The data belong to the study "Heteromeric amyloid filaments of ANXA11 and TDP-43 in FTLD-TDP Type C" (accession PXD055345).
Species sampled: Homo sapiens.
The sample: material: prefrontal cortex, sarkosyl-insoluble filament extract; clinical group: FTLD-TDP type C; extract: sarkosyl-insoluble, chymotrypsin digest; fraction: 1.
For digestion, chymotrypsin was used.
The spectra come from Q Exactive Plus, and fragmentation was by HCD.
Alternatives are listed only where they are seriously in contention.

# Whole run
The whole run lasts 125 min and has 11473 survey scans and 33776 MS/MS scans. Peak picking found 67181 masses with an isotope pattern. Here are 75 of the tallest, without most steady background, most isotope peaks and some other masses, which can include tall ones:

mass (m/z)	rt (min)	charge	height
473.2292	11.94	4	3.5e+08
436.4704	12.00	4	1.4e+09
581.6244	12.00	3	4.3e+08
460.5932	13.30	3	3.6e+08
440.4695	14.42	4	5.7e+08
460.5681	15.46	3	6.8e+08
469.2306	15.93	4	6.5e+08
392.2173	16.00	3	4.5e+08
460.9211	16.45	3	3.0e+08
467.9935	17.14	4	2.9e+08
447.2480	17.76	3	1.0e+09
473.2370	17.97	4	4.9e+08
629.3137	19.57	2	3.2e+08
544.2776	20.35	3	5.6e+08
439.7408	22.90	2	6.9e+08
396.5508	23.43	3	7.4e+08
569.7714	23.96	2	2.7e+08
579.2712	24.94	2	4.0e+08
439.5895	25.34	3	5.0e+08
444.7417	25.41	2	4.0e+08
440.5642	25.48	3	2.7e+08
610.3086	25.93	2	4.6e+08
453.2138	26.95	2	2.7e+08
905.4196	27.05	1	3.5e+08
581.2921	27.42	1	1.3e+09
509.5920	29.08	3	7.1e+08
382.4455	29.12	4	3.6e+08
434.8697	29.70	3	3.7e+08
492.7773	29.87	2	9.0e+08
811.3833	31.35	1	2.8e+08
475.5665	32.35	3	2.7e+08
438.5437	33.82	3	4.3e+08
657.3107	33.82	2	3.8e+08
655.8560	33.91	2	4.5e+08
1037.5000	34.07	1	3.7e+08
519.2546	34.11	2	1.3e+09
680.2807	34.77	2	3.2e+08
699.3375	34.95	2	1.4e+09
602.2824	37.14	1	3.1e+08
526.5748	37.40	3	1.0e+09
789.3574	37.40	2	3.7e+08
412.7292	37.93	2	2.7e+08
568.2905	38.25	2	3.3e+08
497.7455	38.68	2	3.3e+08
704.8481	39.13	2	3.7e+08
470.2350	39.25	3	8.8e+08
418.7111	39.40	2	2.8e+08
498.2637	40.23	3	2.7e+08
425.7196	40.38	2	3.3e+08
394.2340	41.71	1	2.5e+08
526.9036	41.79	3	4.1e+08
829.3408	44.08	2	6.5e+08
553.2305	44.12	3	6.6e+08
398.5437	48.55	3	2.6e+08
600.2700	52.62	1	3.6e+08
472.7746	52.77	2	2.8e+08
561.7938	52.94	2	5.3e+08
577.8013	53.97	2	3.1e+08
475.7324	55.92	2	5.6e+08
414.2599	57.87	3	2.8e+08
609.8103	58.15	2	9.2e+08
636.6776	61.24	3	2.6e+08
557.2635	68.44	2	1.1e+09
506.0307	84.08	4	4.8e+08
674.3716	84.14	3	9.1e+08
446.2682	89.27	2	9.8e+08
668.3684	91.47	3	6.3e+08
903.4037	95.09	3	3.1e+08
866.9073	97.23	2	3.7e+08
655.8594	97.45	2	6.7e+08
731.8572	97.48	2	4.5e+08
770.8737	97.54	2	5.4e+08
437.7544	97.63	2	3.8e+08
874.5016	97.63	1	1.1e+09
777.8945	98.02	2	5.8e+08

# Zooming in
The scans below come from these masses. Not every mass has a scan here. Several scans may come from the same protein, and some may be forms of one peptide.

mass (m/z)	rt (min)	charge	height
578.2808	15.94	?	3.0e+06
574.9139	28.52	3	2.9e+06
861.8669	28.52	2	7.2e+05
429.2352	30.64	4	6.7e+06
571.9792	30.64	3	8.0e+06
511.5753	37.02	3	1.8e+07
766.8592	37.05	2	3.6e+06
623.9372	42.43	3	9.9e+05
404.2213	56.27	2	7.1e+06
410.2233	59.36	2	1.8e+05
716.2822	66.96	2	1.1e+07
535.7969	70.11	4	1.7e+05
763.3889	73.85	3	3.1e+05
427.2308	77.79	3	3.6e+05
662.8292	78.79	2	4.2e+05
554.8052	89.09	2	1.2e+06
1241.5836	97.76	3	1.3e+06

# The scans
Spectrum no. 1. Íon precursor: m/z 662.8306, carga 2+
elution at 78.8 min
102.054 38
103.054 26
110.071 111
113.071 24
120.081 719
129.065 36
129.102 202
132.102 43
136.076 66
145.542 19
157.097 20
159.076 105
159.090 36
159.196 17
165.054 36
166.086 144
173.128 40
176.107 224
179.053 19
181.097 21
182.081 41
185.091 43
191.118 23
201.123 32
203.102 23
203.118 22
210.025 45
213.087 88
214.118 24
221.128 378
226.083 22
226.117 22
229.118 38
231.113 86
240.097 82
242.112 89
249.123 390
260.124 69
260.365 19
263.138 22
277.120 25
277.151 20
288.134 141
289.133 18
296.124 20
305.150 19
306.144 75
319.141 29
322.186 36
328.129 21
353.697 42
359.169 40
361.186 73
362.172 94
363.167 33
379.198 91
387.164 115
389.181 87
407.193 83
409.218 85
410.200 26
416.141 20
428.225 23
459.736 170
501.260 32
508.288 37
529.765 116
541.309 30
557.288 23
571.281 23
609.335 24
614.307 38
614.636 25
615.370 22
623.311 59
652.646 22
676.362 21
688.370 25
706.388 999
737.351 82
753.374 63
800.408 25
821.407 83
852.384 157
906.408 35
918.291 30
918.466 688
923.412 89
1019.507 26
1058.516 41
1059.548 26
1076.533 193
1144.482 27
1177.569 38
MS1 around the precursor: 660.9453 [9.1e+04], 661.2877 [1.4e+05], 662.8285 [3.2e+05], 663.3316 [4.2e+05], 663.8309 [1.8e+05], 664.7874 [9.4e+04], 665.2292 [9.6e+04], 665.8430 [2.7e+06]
Fragment assignments:
706.388  y(6)
120.081  immonium F
918.466  y(8)
249.123  b(2)
221.128  a(2)
1076.533  y(10)
459.736  y(8)^2
166.086  y(1)
288.134  b(3)-H2O
529.765  y(10)-H2O^2
159.076  internal TG
379.198  a(4)
242.112  internal TGT-H2O
213.087  internal PD
389.181  b(4)-H2O
231.113  b(2)-H2O
407.193  b(4)
821.407  y(7)
306.144  b(3)
260.124  internal TGT
185.091  internal PS
353.697  y(6)^2
1058.516  y(10)-H2O
173.128  internal SI-CO
201.123  internal SI
501.260  y(9)-H2O^2
541.309  internal PSRSI
1019.507  y(9)
688.370  y(6)-H2O
609.335  y(5)
428.225  internal PSRS
571.281  b(11)-H2O^2
157.097  internal PS-CO
Matches:
1) FTGTPDPSRSIF 0.99
From: Secernin-1 (SCRN1, Q12765)

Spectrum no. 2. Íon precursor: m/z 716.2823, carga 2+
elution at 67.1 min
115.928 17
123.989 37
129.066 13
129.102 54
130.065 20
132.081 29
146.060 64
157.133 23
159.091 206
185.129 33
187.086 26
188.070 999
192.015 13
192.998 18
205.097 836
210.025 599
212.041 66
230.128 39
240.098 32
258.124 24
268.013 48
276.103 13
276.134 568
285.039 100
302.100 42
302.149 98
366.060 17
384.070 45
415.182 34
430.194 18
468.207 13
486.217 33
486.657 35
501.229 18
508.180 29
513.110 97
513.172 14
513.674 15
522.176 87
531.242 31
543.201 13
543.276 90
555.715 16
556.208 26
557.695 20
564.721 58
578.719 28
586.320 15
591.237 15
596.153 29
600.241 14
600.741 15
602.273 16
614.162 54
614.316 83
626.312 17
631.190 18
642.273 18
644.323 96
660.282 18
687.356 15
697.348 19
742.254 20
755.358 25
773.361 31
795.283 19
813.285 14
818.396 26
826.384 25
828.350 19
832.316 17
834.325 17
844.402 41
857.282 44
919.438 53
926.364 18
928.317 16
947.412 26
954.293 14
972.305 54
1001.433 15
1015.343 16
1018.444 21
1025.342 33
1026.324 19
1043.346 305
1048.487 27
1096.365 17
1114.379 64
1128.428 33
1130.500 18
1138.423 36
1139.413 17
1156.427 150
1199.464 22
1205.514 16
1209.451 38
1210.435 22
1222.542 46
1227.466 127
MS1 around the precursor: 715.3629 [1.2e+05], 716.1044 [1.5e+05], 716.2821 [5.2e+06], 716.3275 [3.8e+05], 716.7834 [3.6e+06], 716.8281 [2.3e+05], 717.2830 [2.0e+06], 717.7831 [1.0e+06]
Fragment assignments: none made
Matches: no confident match

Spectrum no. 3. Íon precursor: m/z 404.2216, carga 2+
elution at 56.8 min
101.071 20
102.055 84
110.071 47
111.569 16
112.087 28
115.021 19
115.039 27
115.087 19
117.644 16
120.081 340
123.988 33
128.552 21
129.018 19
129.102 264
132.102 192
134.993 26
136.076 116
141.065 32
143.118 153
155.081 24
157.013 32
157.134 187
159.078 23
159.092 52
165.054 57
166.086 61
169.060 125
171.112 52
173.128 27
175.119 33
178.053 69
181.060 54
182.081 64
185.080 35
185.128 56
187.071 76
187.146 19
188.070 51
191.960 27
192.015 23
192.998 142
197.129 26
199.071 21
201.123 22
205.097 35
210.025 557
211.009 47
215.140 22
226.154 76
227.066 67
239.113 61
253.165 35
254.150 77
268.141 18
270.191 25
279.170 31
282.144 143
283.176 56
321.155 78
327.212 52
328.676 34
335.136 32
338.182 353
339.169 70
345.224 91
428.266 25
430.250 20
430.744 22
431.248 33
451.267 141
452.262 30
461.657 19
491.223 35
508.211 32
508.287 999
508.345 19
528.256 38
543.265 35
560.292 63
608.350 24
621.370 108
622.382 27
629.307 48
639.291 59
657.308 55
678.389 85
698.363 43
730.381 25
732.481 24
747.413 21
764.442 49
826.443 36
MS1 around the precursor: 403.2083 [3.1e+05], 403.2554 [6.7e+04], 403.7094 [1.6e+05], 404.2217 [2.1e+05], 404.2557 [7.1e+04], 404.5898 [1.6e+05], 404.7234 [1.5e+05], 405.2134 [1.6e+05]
Fragment assignments:
508.287  y(4)
338.182  y(2)
282.144  b(3)-H2O
451.267  y(3)
169.060  b(2)-H2O
136.076  immonium Y
621.370  y(5)
678.389  y(6)
102.055  a(1)
321.155  y(2)-NH3
187.071  b(2)
339.169  b(4)-H2O
182.081  y(1)
327.212  internal GIR
112.087  immonium R-NH3
608.350  b(6)-H2O
159.078  a(2)
Matches:
1) EGLGIRY 0.99
From: Dual specificity protein phosphatase 26 (DUSP26, Q9BV47)

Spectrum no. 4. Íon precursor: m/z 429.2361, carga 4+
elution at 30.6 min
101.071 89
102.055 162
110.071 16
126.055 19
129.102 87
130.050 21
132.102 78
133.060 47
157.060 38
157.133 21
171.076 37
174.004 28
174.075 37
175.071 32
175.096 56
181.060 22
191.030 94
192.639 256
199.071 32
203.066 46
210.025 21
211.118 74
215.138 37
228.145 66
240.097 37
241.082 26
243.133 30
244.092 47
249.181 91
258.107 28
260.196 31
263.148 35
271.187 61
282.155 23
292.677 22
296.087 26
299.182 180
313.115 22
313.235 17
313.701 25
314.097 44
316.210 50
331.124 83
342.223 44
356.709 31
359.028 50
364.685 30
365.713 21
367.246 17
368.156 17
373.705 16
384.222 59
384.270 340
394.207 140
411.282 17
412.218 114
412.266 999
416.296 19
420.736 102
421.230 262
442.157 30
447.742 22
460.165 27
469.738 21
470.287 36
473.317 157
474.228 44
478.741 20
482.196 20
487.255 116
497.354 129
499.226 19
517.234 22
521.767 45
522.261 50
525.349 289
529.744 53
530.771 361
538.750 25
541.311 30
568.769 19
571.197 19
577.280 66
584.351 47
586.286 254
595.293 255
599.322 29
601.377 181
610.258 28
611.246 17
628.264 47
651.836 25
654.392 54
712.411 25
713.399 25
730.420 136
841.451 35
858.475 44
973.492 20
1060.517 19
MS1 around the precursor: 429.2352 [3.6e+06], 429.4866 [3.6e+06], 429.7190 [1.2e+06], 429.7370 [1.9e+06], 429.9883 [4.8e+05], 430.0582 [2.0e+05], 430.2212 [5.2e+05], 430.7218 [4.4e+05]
Fragment assignments:
412.266  b(4)
530.771  y(9)^2
384.270  a(4)
525.349  b(5)
421.230  y(7)-NH3^2
595.293  y(10)^2
586.286  y(10)-H2O^2
601.377  y(5)
299.182  b(3)
102.055  immonium E
473.317  y(4)
730.420  y(6)
497.354  a(5)
487.255  y(8)^2
420.736  y(7)-H2O^2
101.071  immonium Q
331.124  internal SDQ
132.102  y(1)
211.118  b(2)-NH3
228.145  b(2)
271.187  a(3)
654.392  b(6)
522.261  y(9)-NH3^2
244.092  internal DQ
584.351  y(5)-NH3
203.066  internal SD
521.767  y(9)-H2O^2
858.475  y(7)
342.223  internal GRK
215.138  internal IE-CO
240.097  internal QE-H2O
841.451  y(7)-NH3
175.071  internal SD-CO
260.196  y(2)
356.709  y(6)-H2O^2
243.133  internal IE
258.107  internal QE
460.165  internal ESDQ
651.836  y(11)^2
712.411  y(6)-H2O
282.155  b(3)-NH3
292.677  y(5)-NH3^2
313.115  internal SDQ-H2O
365.713  y(6)^2
478.741  y(8)-NH3^2
416.296  y(3)
Matches:
1) ARAIIESDQEQGRKL 0.99
From: Secernin-1 (SCRN1, Q12765)

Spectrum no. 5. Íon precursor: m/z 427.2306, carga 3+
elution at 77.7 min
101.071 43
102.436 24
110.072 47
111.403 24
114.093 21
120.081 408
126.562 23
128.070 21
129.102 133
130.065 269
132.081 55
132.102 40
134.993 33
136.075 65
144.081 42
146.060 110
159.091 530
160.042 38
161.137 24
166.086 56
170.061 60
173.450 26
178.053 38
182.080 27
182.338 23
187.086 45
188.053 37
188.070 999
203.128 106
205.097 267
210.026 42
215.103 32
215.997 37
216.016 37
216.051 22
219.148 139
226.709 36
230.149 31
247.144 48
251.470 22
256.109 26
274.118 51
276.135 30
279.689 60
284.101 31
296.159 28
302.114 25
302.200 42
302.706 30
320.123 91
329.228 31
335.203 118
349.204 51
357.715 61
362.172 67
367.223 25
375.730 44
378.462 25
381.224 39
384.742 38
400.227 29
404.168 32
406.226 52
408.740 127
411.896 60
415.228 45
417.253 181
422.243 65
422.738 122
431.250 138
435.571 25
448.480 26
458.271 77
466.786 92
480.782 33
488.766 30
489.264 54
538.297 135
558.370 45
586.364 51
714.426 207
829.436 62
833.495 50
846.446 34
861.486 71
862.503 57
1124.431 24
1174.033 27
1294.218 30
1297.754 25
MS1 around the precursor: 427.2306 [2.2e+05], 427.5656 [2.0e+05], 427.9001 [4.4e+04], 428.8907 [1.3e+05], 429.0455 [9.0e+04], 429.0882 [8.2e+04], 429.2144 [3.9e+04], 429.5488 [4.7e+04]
Fragment assignments:
159.091  immonium W
120.081  immonium F
205.097  y(1)
714.426  b(6)
431.250  b(7)^2
538.297  b(9)^2
422.738  b(7)-NH3^2
320.123  y(2)
861.486  b(7)
362.172  internal FVD
422.243  b(7)-H2O^2
357.715  b(6)^2
586.364  b(5)
349.204  b(6)-NH3^2
833.495  a(7)
558.370  a(5)
187.086  y(1)-H2O
101.071  immonium Q
480.782  b(8)^2
230.149  b(2)
302.114  y(2)-H2O
Matches:
1) TKRSIQFVDW 0.99
From: Tubulin alpha-1B chain (TUBA1B, P68363) (or a close relative)

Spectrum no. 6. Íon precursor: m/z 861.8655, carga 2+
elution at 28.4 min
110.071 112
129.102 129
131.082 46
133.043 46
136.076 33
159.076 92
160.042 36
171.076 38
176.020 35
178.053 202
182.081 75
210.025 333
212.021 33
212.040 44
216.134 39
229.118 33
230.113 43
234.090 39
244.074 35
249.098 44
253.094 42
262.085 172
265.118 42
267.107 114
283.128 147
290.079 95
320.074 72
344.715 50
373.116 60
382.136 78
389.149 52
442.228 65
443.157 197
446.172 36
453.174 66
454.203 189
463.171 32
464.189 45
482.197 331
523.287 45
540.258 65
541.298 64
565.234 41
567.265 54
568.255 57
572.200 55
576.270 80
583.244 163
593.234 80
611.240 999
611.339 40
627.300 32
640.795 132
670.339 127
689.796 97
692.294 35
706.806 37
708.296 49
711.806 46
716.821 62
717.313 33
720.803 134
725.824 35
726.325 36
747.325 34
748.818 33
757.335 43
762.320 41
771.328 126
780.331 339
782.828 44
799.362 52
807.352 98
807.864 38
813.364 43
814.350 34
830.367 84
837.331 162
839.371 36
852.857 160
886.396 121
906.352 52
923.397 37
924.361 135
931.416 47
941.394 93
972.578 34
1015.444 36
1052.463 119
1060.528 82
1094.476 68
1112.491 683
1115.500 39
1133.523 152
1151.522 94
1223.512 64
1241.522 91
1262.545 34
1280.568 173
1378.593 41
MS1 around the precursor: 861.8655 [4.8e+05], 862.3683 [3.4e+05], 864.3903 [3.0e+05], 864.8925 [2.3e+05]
Fragment assignments:
611.240  b(6)
1112.491  y(9)
482.197  b(5)
443.157  y(3)
454.203  a(5)
1280.568  b(12)
262.085  internal C[Carbamidomethyl]T
583.244  a(6)
837.331  b(8)
852.857  precursor-H2O^2
1133.523  b(11)-H2O
283.128  y(2)
924.361  b(9)
720.803  b(13)^2
640.795  b(12)^2
670.339  internal PESKVE
771.328  b(14)^2
886.396  y(7)
1052.463  b(10)
267.107  internal HE
110.071  immonium H
689.796  y(11)^2
290.079  internal EC[Carbamidomethyl]
1151.522  b(11)
159.076  b(2)
1241.522  y(10)
576.270  b(11)^2
593.234  b(6)-H2O
382.136  internal DHE
182.081  y(1)
1094.476  y(9)-H2O
453.174  internal ADHE
442.228  internal PESK
541.298  internal PESKV
1223.512  y(10)-H2O
572.200  y(4)
567.265  b(11)-H2O^2
799.362  y(6)
389.149  internal VEC[Carbamidomethyl]
906.352  b(9)-H2O
708.296  b(7)
133.043  immonium C(cam)
711.806  b(13)-H2O^2
131.082  a(2)
464.189  b(5)-H2O
782.828  y(13)^2
249.098  internal HE-H2O
230.113  b(3)
265.118  y(2)-H2O
253.094  internal DH
762.320  b(14)-H2O^2
1378.593  y(11)
234.090  internal C[Carbamidomethyl]T-CO
216.134  internal SK
1015.444  y(8)
244.074  internal C[Carbamidomethyl]T-H2O
1262.545  b(12)-H2O
229.118  internal VE
136.076  immonium Y
Matches:
1) SAADHEPESKVEC[Carbamidomethyl]TY 0.99
From: Secernin-1 (SCRN1, Q12765)

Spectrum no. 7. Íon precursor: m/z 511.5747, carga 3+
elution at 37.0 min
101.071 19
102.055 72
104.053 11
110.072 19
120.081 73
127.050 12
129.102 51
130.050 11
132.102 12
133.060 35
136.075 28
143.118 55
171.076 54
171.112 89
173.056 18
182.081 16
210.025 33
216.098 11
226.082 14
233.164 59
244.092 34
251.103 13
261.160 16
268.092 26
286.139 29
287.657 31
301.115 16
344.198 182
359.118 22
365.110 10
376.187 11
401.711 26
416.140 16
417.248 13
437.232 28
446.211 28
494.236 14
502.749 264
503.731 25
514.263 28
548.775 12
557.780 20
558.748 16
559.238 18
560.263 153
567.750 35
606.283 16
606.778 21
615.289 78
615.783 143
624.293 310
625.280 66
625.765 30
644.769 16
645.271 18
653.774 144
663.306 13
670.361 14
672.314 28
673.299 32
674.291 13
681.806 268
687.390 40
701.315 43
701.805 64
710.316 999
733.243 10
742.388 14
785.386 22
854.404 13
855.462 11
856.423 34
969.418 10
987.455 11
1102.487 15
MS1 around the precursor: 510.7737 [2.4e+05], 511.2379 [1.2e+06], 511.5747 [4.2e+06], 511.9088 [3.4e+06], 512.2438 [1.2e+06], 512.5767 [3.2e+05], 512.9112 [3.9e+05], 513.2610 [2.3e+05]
Fragment assignments:
710.316  y(12)^2
624.293  y(10)^2
681.806  y(11)^2
502.749  y(8)^2
344.198  y(5)^2
560.263  y(9)^2
615.783  y(10)-NH3^2
171.112  b(2)
615.289  y(10)-H2O^2
102.055  immonium E
701.805  y(12)-NH3^2
143.118  a(2)
701.315  b(12)^2
687.390  y(5)
244.092  internal DQ
856.423  y(7)-NH3
673.299  y(11)-NH3^2
286.139  b(3)
437.232  y(7)^2
401.711  y(6)^2
359.118  internal DQD
785.386  y(6)-NH3
101.071  immonium Q
173.056  internal GD
301.115  internal GDQ
416.140  internal GDQD
1102.487  y(9)-NH3
670.361  y(5)-NH3
494.236  y(8)-NH3^2
417.248  y(3)
132.102  y(1)
216.098  internal DQ-CO
104.053  immonium M
987.455  y(8)-NH3
Matches:
1) LGDQDMAN[Deamidated]NRREL 0.99
From: Dual specificity protein phosphatase 26 (DUSP26, Q9BV47)

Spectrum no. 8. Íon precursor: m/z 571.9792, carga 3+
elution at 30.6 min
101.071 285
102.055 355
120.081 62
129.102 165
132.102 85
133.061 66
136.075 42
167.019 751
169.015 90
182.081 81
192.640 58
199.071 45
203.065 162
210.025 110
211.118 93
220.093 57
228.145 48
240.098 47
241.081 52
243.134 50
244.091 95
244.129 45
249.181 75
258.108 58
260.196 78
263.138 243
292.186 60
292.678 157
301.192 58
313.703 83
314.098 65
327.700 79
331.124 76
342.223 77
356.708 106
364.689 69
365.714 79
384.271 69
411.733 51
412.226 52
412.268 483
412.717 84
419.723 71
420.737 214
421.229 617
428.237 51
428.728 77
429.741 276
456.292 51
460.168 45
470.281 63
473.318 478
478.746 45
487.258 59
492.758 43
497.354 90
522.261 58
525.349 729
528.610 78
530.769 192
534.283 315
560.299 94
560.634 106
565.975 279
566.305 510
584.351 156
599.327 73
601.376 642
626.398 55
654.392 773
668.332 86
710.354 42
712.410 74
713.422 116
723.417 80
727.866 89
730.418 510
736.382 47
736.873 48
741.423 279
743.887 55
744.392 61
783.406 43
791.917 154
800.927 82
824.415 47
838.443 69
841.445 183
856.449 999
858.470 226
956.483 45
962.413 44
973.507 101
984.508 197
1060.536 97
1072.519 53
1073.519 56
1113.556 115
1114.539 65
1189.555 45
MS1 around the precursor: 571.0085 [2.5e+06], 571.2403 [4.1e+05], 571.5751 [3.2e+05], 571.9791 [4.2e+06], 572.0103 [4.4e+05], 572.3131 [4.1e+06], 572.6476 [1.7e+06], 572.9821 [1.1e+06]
The same neutral mass as scan 4, at another charge and at about the same time. Recurring here: scan 4's y(2), y(4), y(5), y(6), y(6)^2, y(7), y(8)^2 and y(9)^2.
Fragment assignments:
856.449  b(8)
654.392  b(6)
525.349  b(5)
601.376  y(5)
421.229  y(7)-NH3^2
566.305  precursor-NH3^3
730.418  y(6)
412.268  b(4)
473.318  y(4)
102.055  immonium E
101.071  immonium Q
565.975  precursor-H2O^3
741.423  b(7)
429.741  y(7)^2
858.470  y(7)
420.737  y(7)-H2O^2
984.508  b(9)
530.769  y(9)^2
841.445  y(7)-NH3
203.065  internal SD
292.678  y(5)-NH3^2
584.351  y(5)-NH3
791.917  b(14)^2
1113.556  b(10)
356.708  y(6)-H2O^2
973.507  y(8)
1060.536  y(9)
244.091  internal DQ
211.118  b(2)-NH3
497.354  a(5)
727.866  b(13)^2
132.102  y(1)
723.417  b(7)-H2O
365.714  y(6)^2
327.700  b(6)^2
260.196  y(2)
342.223  internal GRK
428.728  b(8)^2
331.124  internal SDQ
712.410  y(6)-H2O
419.723  b(8)-H2O^2
838.443  b(8)-H2O
384.271  a(4)
470.281  internal QGRK
744.392  y(13)^2 M+1
487.258  y(8)^2
522.261  y(9)-NH3^2
301.192  y(5)^2
258.108  internal QE
743.887  y(13)^2
626.398  a(6)
456.292  y(4)-NH3
243.134  internal IE
228.145  b(2)
240.098  internal QE-H2O
956.483  y(8)-NH3
478.746  y(8)-NH3^2
460.168  internal ESDQ
492.758  b(9)^2
783.406  b(14)-NH3^2
Matches:
1) ARAIIESDQEQGRKL 0.99
From: Secernin-1 (SCRN1, Q12765)

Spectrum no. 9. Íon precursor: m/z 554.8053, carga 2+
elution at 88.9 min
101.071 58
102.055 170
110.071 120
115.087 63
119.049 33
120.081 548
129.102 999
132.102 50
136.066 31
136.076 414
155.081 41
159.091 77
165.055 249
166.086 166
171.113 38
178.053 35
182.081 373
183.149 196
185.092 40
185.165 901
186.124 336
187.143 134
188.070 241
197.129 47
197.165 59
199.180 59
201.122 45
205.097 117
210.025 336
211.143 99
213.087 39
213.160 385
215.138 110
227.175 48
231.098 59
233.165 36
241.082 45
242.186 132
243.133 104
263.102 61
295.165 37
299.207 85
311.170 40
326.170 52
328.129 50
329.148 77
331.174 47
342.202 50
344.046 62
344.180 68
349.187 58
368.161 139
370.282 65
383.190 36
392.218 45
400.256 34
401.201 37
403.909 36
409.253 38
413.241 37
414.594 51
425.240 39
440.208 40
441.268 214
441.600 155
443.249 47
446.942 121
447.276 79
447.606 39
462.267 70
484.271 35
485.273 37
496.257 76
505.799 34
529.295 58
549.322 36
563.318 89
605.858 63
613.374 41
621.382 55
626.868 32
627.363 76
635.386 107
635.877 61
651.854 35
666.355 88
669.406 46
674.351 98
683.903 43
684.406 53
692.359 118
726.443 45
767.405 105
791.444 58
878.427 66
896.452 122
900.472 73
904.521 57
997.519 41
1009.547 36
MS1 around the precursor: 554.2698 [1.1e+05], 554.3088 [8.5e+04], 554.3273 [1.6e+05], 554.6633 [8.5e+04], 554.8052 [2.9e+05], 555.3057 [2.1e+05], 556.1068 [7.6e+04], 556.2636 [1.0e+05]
Fragment assignments:
185.165  a(2)
136.076  immonium Y
213.160  b(2)
102.055  immonium E
368.161  y(2)
896.452  y(7)
205.097  y(1)
767.405  y(6)
666.355  y(5)
299.207  internal IGK
159.091  immonium W
496.257  y(3)
344.180  internal LET
349.187  internal GKY
904.521  b(8)
326.170  internal LET-H2O
342.202  b(3)
443.249  b(4)
425.240  b(4)-H2O
401.201  internal ETIG
1009.547  y(8)
400.256  internal TIGK
Matches:
1) VLETIGKYW 0.99
From: Secernin-1 (SCRN1, Q12765)

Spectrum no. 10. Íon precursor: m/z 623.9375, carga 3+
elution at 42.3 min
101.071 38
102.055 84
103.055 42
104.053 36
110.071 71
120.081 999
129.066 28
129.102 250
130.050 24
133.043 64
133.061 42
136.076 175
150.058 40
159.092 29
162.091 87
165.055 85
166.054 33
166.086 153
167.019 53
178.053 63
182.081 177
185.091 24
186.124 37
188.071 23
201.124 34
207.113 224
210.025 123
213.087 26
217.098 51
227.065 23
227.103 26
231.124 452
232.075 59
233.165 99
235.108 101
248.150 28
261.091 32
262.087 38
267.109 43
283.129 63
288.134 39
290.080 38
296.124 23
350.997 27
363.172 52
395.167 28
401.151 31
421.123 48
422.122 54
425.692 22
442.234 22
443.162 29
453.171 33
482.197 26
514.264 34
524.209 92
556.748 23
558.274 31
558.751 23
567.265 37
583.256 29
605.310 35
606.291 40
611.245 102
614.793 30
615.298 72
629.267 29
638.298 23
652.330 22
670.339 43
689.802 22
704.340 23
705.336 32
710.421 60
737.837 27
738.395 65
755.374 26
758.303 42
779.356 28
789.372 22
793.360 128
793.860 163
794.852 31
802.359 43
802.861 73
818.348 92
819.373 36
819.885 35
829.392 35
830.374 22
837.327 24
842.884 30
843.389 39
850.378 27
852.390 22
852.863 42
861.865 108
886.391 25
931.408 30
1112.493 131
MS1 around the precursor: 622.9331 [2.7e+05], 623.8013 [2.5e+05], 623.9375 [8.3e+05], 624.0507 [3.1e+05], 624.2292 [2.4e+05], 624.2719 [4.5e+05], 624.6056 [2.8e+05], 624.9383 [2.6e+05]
Relative to scan 6, this peptide measures about 147.07 Da heavier. Shared peaks include that scan's y(1), y(2), y(3), y(7), y(9) and y(11)^2. Moved by the same mass: that scan's b(5) to 629.267 (b(6) here), b(6) to 758.303 (b(7) here).
Fragment assignments:
120.081  immonium F
207.113  a(2)
182.081  y(1)
136.076  immonium Y
1112.493  y(9)
861.865  y(15)^2
235.108  b(2)
818.348  y(14)^2
102.055  immonium E
110.071  immonium H
133.043  immonium C(cam)
283.129  y(2)
217.098  b(2)-H2O
670.339  internal PESKVE
758.303  b(7)
852.863  y(15)-H2O^2
288.134  b(3)-H2O
453.171  internal ADHE
443.162  y(3)
629.267  b(6)
395.167  internal AADH
886.391  y(7)
556.748  y(9)^2
689.802  y(11)^2
Matches:
1) FSAADHEPESKVEC[Carbamidomethyl]TY 0.99
From: Secernin-1 (SCRN1, Q12765)

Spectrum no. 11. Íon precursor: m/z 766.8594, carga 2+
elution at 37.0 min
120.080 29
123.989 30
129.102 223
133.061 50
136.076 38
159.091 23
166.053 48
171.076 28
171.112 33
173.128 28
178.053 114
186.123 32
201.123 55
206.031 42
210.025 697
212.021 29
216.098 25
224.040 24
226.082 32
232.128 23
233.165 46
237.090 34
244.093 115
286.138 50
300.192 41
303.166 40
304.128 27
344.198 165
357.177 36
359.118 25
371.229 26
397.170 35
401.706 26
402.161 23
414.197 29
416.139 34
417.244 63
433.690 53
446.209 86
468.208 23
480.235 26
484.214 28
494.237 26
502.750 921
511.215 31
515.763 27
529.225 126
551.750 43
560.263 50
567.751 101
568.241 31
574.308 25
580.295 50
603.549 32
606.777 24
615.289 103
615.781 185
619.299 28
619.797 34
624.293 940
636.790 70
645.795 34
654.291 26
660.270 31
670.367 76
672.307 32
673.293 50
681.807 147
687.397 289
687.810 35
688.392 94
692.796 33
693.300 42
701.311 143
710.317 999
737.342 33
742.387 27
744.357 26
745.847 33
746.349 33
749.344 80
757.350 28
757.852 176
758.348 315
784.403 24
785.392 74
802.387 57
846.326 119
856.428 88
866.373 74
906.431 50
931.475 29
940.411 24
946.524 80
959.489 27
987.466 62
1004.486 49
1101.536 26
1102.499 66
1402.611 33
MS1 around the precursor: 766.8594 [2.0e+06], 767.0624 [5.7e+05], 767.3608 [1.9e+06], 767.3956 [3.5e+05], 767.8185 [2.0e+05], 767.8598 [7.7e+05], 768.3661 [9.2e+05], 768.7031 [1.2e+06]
Same neutral mass as scan 7, in a different charge state and at about the same time. Recurring here: scan 7's b(3), b(12)^2, y(3), y(8)^2, y(9)^2, y(10)^2, y(11)^2 and y(12)^2.
Fragment assignments:
710.317  y(12)^2
624.293  y(10)^2
502.750  y(8)^2
758.348  precursor-NH3^2
615.781  y(10)-NH3^2
757.852  precursor-H2O^2
681.807  y(11)^2
701.311  b(12)^2
529.225  b(5)
846.326  b(8)
244.093  internal DQ
615.289  y(10)-H2O^2
856.428  y(7)-NH3
670.367  y(5)-NH3
785.392  y(6)-NH3
636.790  b(11)^2
1102.499  y(9)-NH3
417.244  y(3)
987.466  y(8)-NH3
673.293  y(11)-NH3^2
286.138  b(3)
560.263  y(9)^2
1004.486  y(8)
551.750  y(9)-NH3^2
693.300  b(12)-NH3^2 M+1
397.170  b(4)-NH3
416.139  internal GDQD
1402.611  y(12)-NH3
692.796  b(12)-NH3^2
171.112  b(2)
660.270  b(6)
511.215  b(5)-H2O
414.197  b(4)
494.237  y(8)-NH3^2
216.098  internal DQ-CO
359.118  internal DQD
784.403  y(6)-H2O
Matches:
1) LGDQDMAN[Deamidated]NRREL 0.99
From: Dual specificity protein phosphatase 26 (DUSP26, Q9BV47)

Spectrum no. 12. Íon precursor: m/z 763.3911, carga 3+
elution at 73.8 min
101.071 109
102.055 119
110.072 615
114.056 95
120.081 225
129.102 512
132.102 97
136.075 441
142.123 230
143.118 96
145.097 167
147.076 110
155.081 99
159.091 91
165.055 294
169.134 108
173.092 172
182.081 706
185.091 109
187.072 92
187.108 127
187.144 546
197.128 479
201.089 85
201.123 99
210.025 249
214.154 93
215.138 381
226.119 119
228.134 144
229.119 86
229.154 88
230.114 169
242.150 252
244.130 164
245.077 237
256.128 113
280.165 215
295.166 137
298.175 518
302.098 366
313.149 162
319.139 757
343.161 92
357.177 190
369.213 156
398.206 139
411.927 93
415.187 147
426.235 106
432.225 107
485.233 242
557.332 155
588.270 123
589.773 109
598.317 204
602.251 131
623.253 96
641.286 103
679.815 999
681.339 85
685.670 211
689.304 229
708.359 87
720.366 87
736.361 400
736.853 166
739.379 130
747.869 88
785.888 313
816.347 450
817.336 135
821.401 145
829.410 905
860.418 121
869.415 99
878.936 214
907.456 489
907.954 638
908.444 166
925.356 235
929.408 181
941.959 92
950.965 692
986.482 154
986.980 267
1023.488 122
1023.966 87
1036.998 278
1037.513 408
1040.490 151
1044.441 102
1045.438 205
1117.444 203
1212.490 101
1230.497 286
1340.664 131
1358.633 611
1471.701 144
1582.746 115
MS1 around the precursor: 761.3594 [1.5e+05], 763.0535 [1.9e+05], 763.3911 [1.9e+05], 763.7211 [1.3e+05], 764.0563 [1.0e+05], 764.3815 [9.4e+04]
Fragment assignments:
679.815  y(11)^2
829.410  y(14)^2
319.139  y(2)
182.081  y(1)
950.965  y(17)^2
907.954  y(16)^2 M+1
110.072  immonium H
1358.633  y(11)
187.144  a(2)
298.175  b(3)-H2O
907.456  y(16)^2
197.128  b(2)-H2O
136.075  immonium Y
736.361  y(12)^2
215.138  b(2)
785.888  y(13)^2
1036.998  y(19)^2
986.980  y(18)^2 M+1
689.304  y(5)
878.936  y(15)^2
173.092  internal TA
145.097  internal TA-CO
244.130  internal SGV
369.213  b(4)-H2O
986.482  y(18)^2
1471.701  y(12)
187.108  internal VS
226.119  internal PQ
185.091  internal SP
101.071  immonium Q
432.225  y(3)
155.081  internal TA-H2O
941.959  y(17)-H2O^2
Matches:
1) LTTASGVSVLPQNRSSPC[Carbamidomethyl]IHY selected as M+1 0.99
From: Secernin-1 (SCRN1, Q12765)

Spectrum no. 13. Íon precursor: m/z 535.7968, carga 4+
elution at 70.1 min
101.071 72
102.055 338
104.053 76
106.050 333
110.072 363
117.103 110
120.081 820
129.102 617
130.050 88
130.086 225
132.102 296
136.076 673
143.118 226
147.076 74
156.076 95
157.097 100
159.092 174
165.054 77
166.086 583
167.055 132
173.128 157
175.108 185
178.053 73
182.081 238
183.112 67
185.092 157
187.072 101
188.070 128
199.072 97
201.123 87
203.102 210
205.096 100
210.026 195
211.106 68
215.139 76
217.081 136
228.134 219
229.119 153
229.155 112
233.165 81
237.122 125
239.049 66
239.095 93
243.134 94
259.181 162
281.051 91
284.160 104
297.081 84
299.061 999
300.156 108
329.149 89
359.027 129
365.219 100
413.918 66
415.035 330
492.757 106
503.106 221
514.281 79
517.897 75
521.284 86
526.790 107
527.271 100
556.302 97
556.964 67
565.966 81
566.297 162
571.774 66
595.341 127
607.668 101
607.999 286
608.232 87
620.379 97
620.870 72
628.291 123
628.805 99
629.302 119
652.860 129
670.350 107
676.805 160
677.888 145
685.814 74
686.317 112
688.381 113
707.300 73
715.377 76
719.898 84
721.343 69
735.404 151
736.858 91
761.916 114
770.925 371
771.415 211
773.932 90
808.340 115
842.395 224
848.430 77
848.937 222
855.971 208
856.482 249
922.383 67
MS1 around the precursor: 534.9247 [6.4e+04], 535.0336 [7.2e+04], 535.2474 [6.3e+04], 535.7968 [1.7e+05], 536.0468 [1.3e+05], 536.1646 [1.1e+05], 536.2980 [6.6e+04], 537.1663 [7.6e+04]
Fragment assignments:
120.081  immonium F
136.076  immonium Y
166.086  y(1)
770.925  y(13)^2
203.102  b(2)
855.971  y(15)^2
175.108  a(2)
185.092  b(2)-H2O
735.404  y(12)^2
677.888  y(11)^2
237.122  y(2)
761.916  y(13)-H2O^2
300.156  internal IAD
284.160  b(3)-H2O
365.219  y(3)
620.379  y(10)^2
514.281  y(13)^3
101.071  immonium Q
183.112  y(3)^2
413.918  y(10)^3
Matches:
1) TTVQGIADDYDKKKLVKAF 0.99
From: Eukaryotic translation initiation factor 1b (EIF1B, O60739) (or a close relative)

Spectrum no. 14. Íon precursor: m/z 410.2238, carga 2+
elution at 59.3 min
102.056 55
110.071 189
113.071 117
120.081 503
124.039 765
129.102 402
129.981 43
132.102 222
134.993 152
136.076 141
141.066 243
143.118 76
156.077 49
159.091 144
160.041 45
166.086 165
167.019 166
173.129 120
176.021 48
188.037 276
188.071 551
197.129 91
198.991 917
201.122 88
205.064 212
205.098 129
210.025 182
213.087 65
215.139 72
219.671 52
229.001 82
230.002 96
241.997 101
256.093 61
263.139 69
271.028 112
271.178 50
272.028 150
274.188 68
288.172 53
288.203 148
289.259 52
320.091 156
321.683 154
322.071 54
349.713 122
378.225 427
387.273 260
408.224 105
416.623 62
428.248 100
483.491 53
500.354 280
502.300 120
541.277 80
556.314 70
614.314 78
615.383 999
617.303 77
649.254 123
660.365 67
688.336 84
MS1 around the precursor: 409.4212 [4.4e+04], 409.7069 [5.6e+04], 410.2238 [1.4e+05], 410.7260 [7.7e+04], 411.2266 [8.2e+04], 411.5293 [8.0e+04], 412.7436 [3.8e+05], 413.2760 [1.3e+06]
Fragment assignments:
615.383  y(5)
378.225  precursor-CH4SO^2
500.354  y(4)
387.273  y(3)
141.066  b(2)-CH4SO
132.102  y(1)
205.064  b(2)
320.091  b(3)
288.203  y(2)
256.093  b(3)-CH4SO
271.178  y(2)-NH3
Matches:
1) GM[Oxidation]DLVRL 0.99
From: Secernin-1 (SCRN1, Q12765) (or a close relative)

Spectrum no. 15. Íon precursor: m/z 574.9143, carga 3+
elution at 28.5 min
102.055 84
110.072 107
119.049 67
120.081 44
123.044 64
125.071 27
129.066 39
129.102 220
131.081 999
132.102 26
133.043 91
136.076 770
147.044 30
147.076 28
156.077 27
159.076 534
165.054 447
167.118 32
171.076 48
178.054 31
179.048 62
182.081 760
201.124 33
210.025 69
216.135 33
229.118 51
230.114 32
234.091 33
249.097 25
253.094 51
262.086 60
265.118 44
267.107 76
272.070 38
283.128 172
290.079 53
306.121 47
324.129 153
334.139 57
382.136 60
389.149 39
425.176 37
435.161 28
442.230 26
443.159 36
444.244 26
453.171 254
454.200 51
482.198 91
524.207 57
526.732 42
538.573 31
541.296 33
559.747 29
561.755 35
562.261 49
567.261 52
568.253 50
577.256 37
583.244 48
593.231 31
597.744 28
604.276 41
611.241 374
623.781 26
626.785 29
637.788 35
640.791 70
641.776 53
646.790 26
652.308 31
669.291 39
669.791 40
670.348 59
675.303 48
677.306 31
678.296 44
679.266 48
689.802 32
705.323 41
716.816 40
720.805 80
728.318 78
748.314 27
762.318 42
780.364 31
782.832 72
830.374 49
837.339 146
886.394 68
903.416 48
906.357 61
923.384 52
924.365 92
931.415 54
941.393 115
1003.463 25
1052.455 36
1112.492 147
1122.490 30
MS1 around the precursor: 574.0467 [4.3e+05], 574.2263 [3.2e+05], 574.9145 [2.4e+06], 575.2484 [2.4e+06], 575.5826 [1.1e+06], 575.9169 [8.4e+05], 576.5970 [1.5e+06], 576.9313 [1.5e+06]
Same neutral mass as scan 6, in a different charge state and at about the same time. Shared peaks include that scan's b(13)^2, y(1), y(2), y(3), y(7), y(9), y(11)^2 and y(13)^2.
Fragment assignments:
131.081  a(2)
136.076  immonium Y
182.081  y(1)
159.076  b(2)
611.241  b(6)
453.171  internal ADHE
283.128  y(2)
324.129  internal ADH
1112.492  y(9)
837.339  b(8)
110.072  immonium H
924.365  b(9)
133.043  immonium C(cam)
482.198  b(5)
102.055  immonium E
720.805  b(13)^2
267.107  internal HE
782.832  y(13)^2
640.791  b(12)^2
886.394  y(7)
906.357  b(9)-H2O
262.086  internal C[Carbamidomethyl]T
382.136  internal DHE
290.079  internal EC[Carbamidomethyl]
567.261  b(11)-H2O^2
229.118  internal VE
253.094  internal DH
583.244  a(6)
306.121  b(6)^2
265.118  y(2)-H2O
762.318  b(14)-H2O^2
526.732  b(10)^2
389.149  internal VEC[Carbamidomethyl]
272.070  internal EC[Carbamidomethyl]-H2O
443.159  y(3)
1052.455  b(10)
201.124  internal VE-CO
234.091  internal C[Carbamidomethyl]T-CO
216.135  internal SK
541.296  internal PESKV
689.802  y(11)^2
230.114  b(3)
593.231  b(6)-H2O
442.230  internal PESK
444.244  internal ESKV
249.097  internal HE-H2O
Matches:
1) SAADHEPESKVEC[Carbamidomethyl]TY 0.99
From: Secernin-1 (SCRN1, Q12765)

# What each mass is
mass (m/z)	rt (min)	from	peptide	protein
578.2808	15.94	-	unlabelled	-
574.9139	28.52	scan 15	SAADHEPESKVEC[Carbamidomethyl]TY	SCRN1
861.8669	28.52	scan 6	SAADHEPESKVEC[Carbamidomethyl]TY	SCRN1
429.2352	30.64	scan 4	ARAIIESDQEQGRKL	SCRN1
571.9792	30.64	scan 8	ARAIIESDQEQGRKL	SCRN1
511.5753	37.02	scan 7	LGDQDMAN[Deamidated]NRREL	DUSP26
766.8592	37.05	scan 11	LGDQDMAN[Deamidated]NRREL	DUSP26
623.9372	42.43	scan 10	FSAADHEPESKVEC[Carbamidomethyl]TY	SCRN1
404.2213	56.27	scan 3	EGLGIRY	DUSP26
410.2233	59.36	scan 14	GM[Oxidation]DLVRL	SCRN1 (or a close relative)
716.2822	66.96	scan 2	unlabelled	-
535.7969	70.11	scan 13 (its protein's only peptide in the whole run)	TTVQGIADDYDKKKLVKAF	EIF1B (or a close relative) (rests on one peptide)
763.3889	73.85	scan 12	LTTASGVSVLPQNRSSPC[Carbamidomethyl]IHY selected as M+1	SCRN1
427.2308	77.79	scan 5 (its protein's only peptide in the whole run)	TKRSIQFVDW	TUBA1B (or a close relative) (rests on one peptide)
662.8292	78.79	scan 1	FTGTPDPSRSIF	SCRN1
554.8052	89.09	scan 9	VLETIGKYW	SCRN1
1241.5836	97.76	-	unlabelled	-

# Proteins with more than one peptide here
- Scans 1, 4, 6, 8, 9, 10, 12, 14 and 15: 7 peptides of Secernin-1 (SCRN1, Q12765). These scans cover residues 41-56, 109-115, 167-175, 273-305 and 354-368 of its 414 residues. 1 of the peptides could also come from a close relative.
- Scans 3, 7 and 11: 2 peptides of Dual specificity protein phosphatase 26 (DUSP26, Q9BV47). These scans cover residues 71-83 and 107-113 of its 211 residues.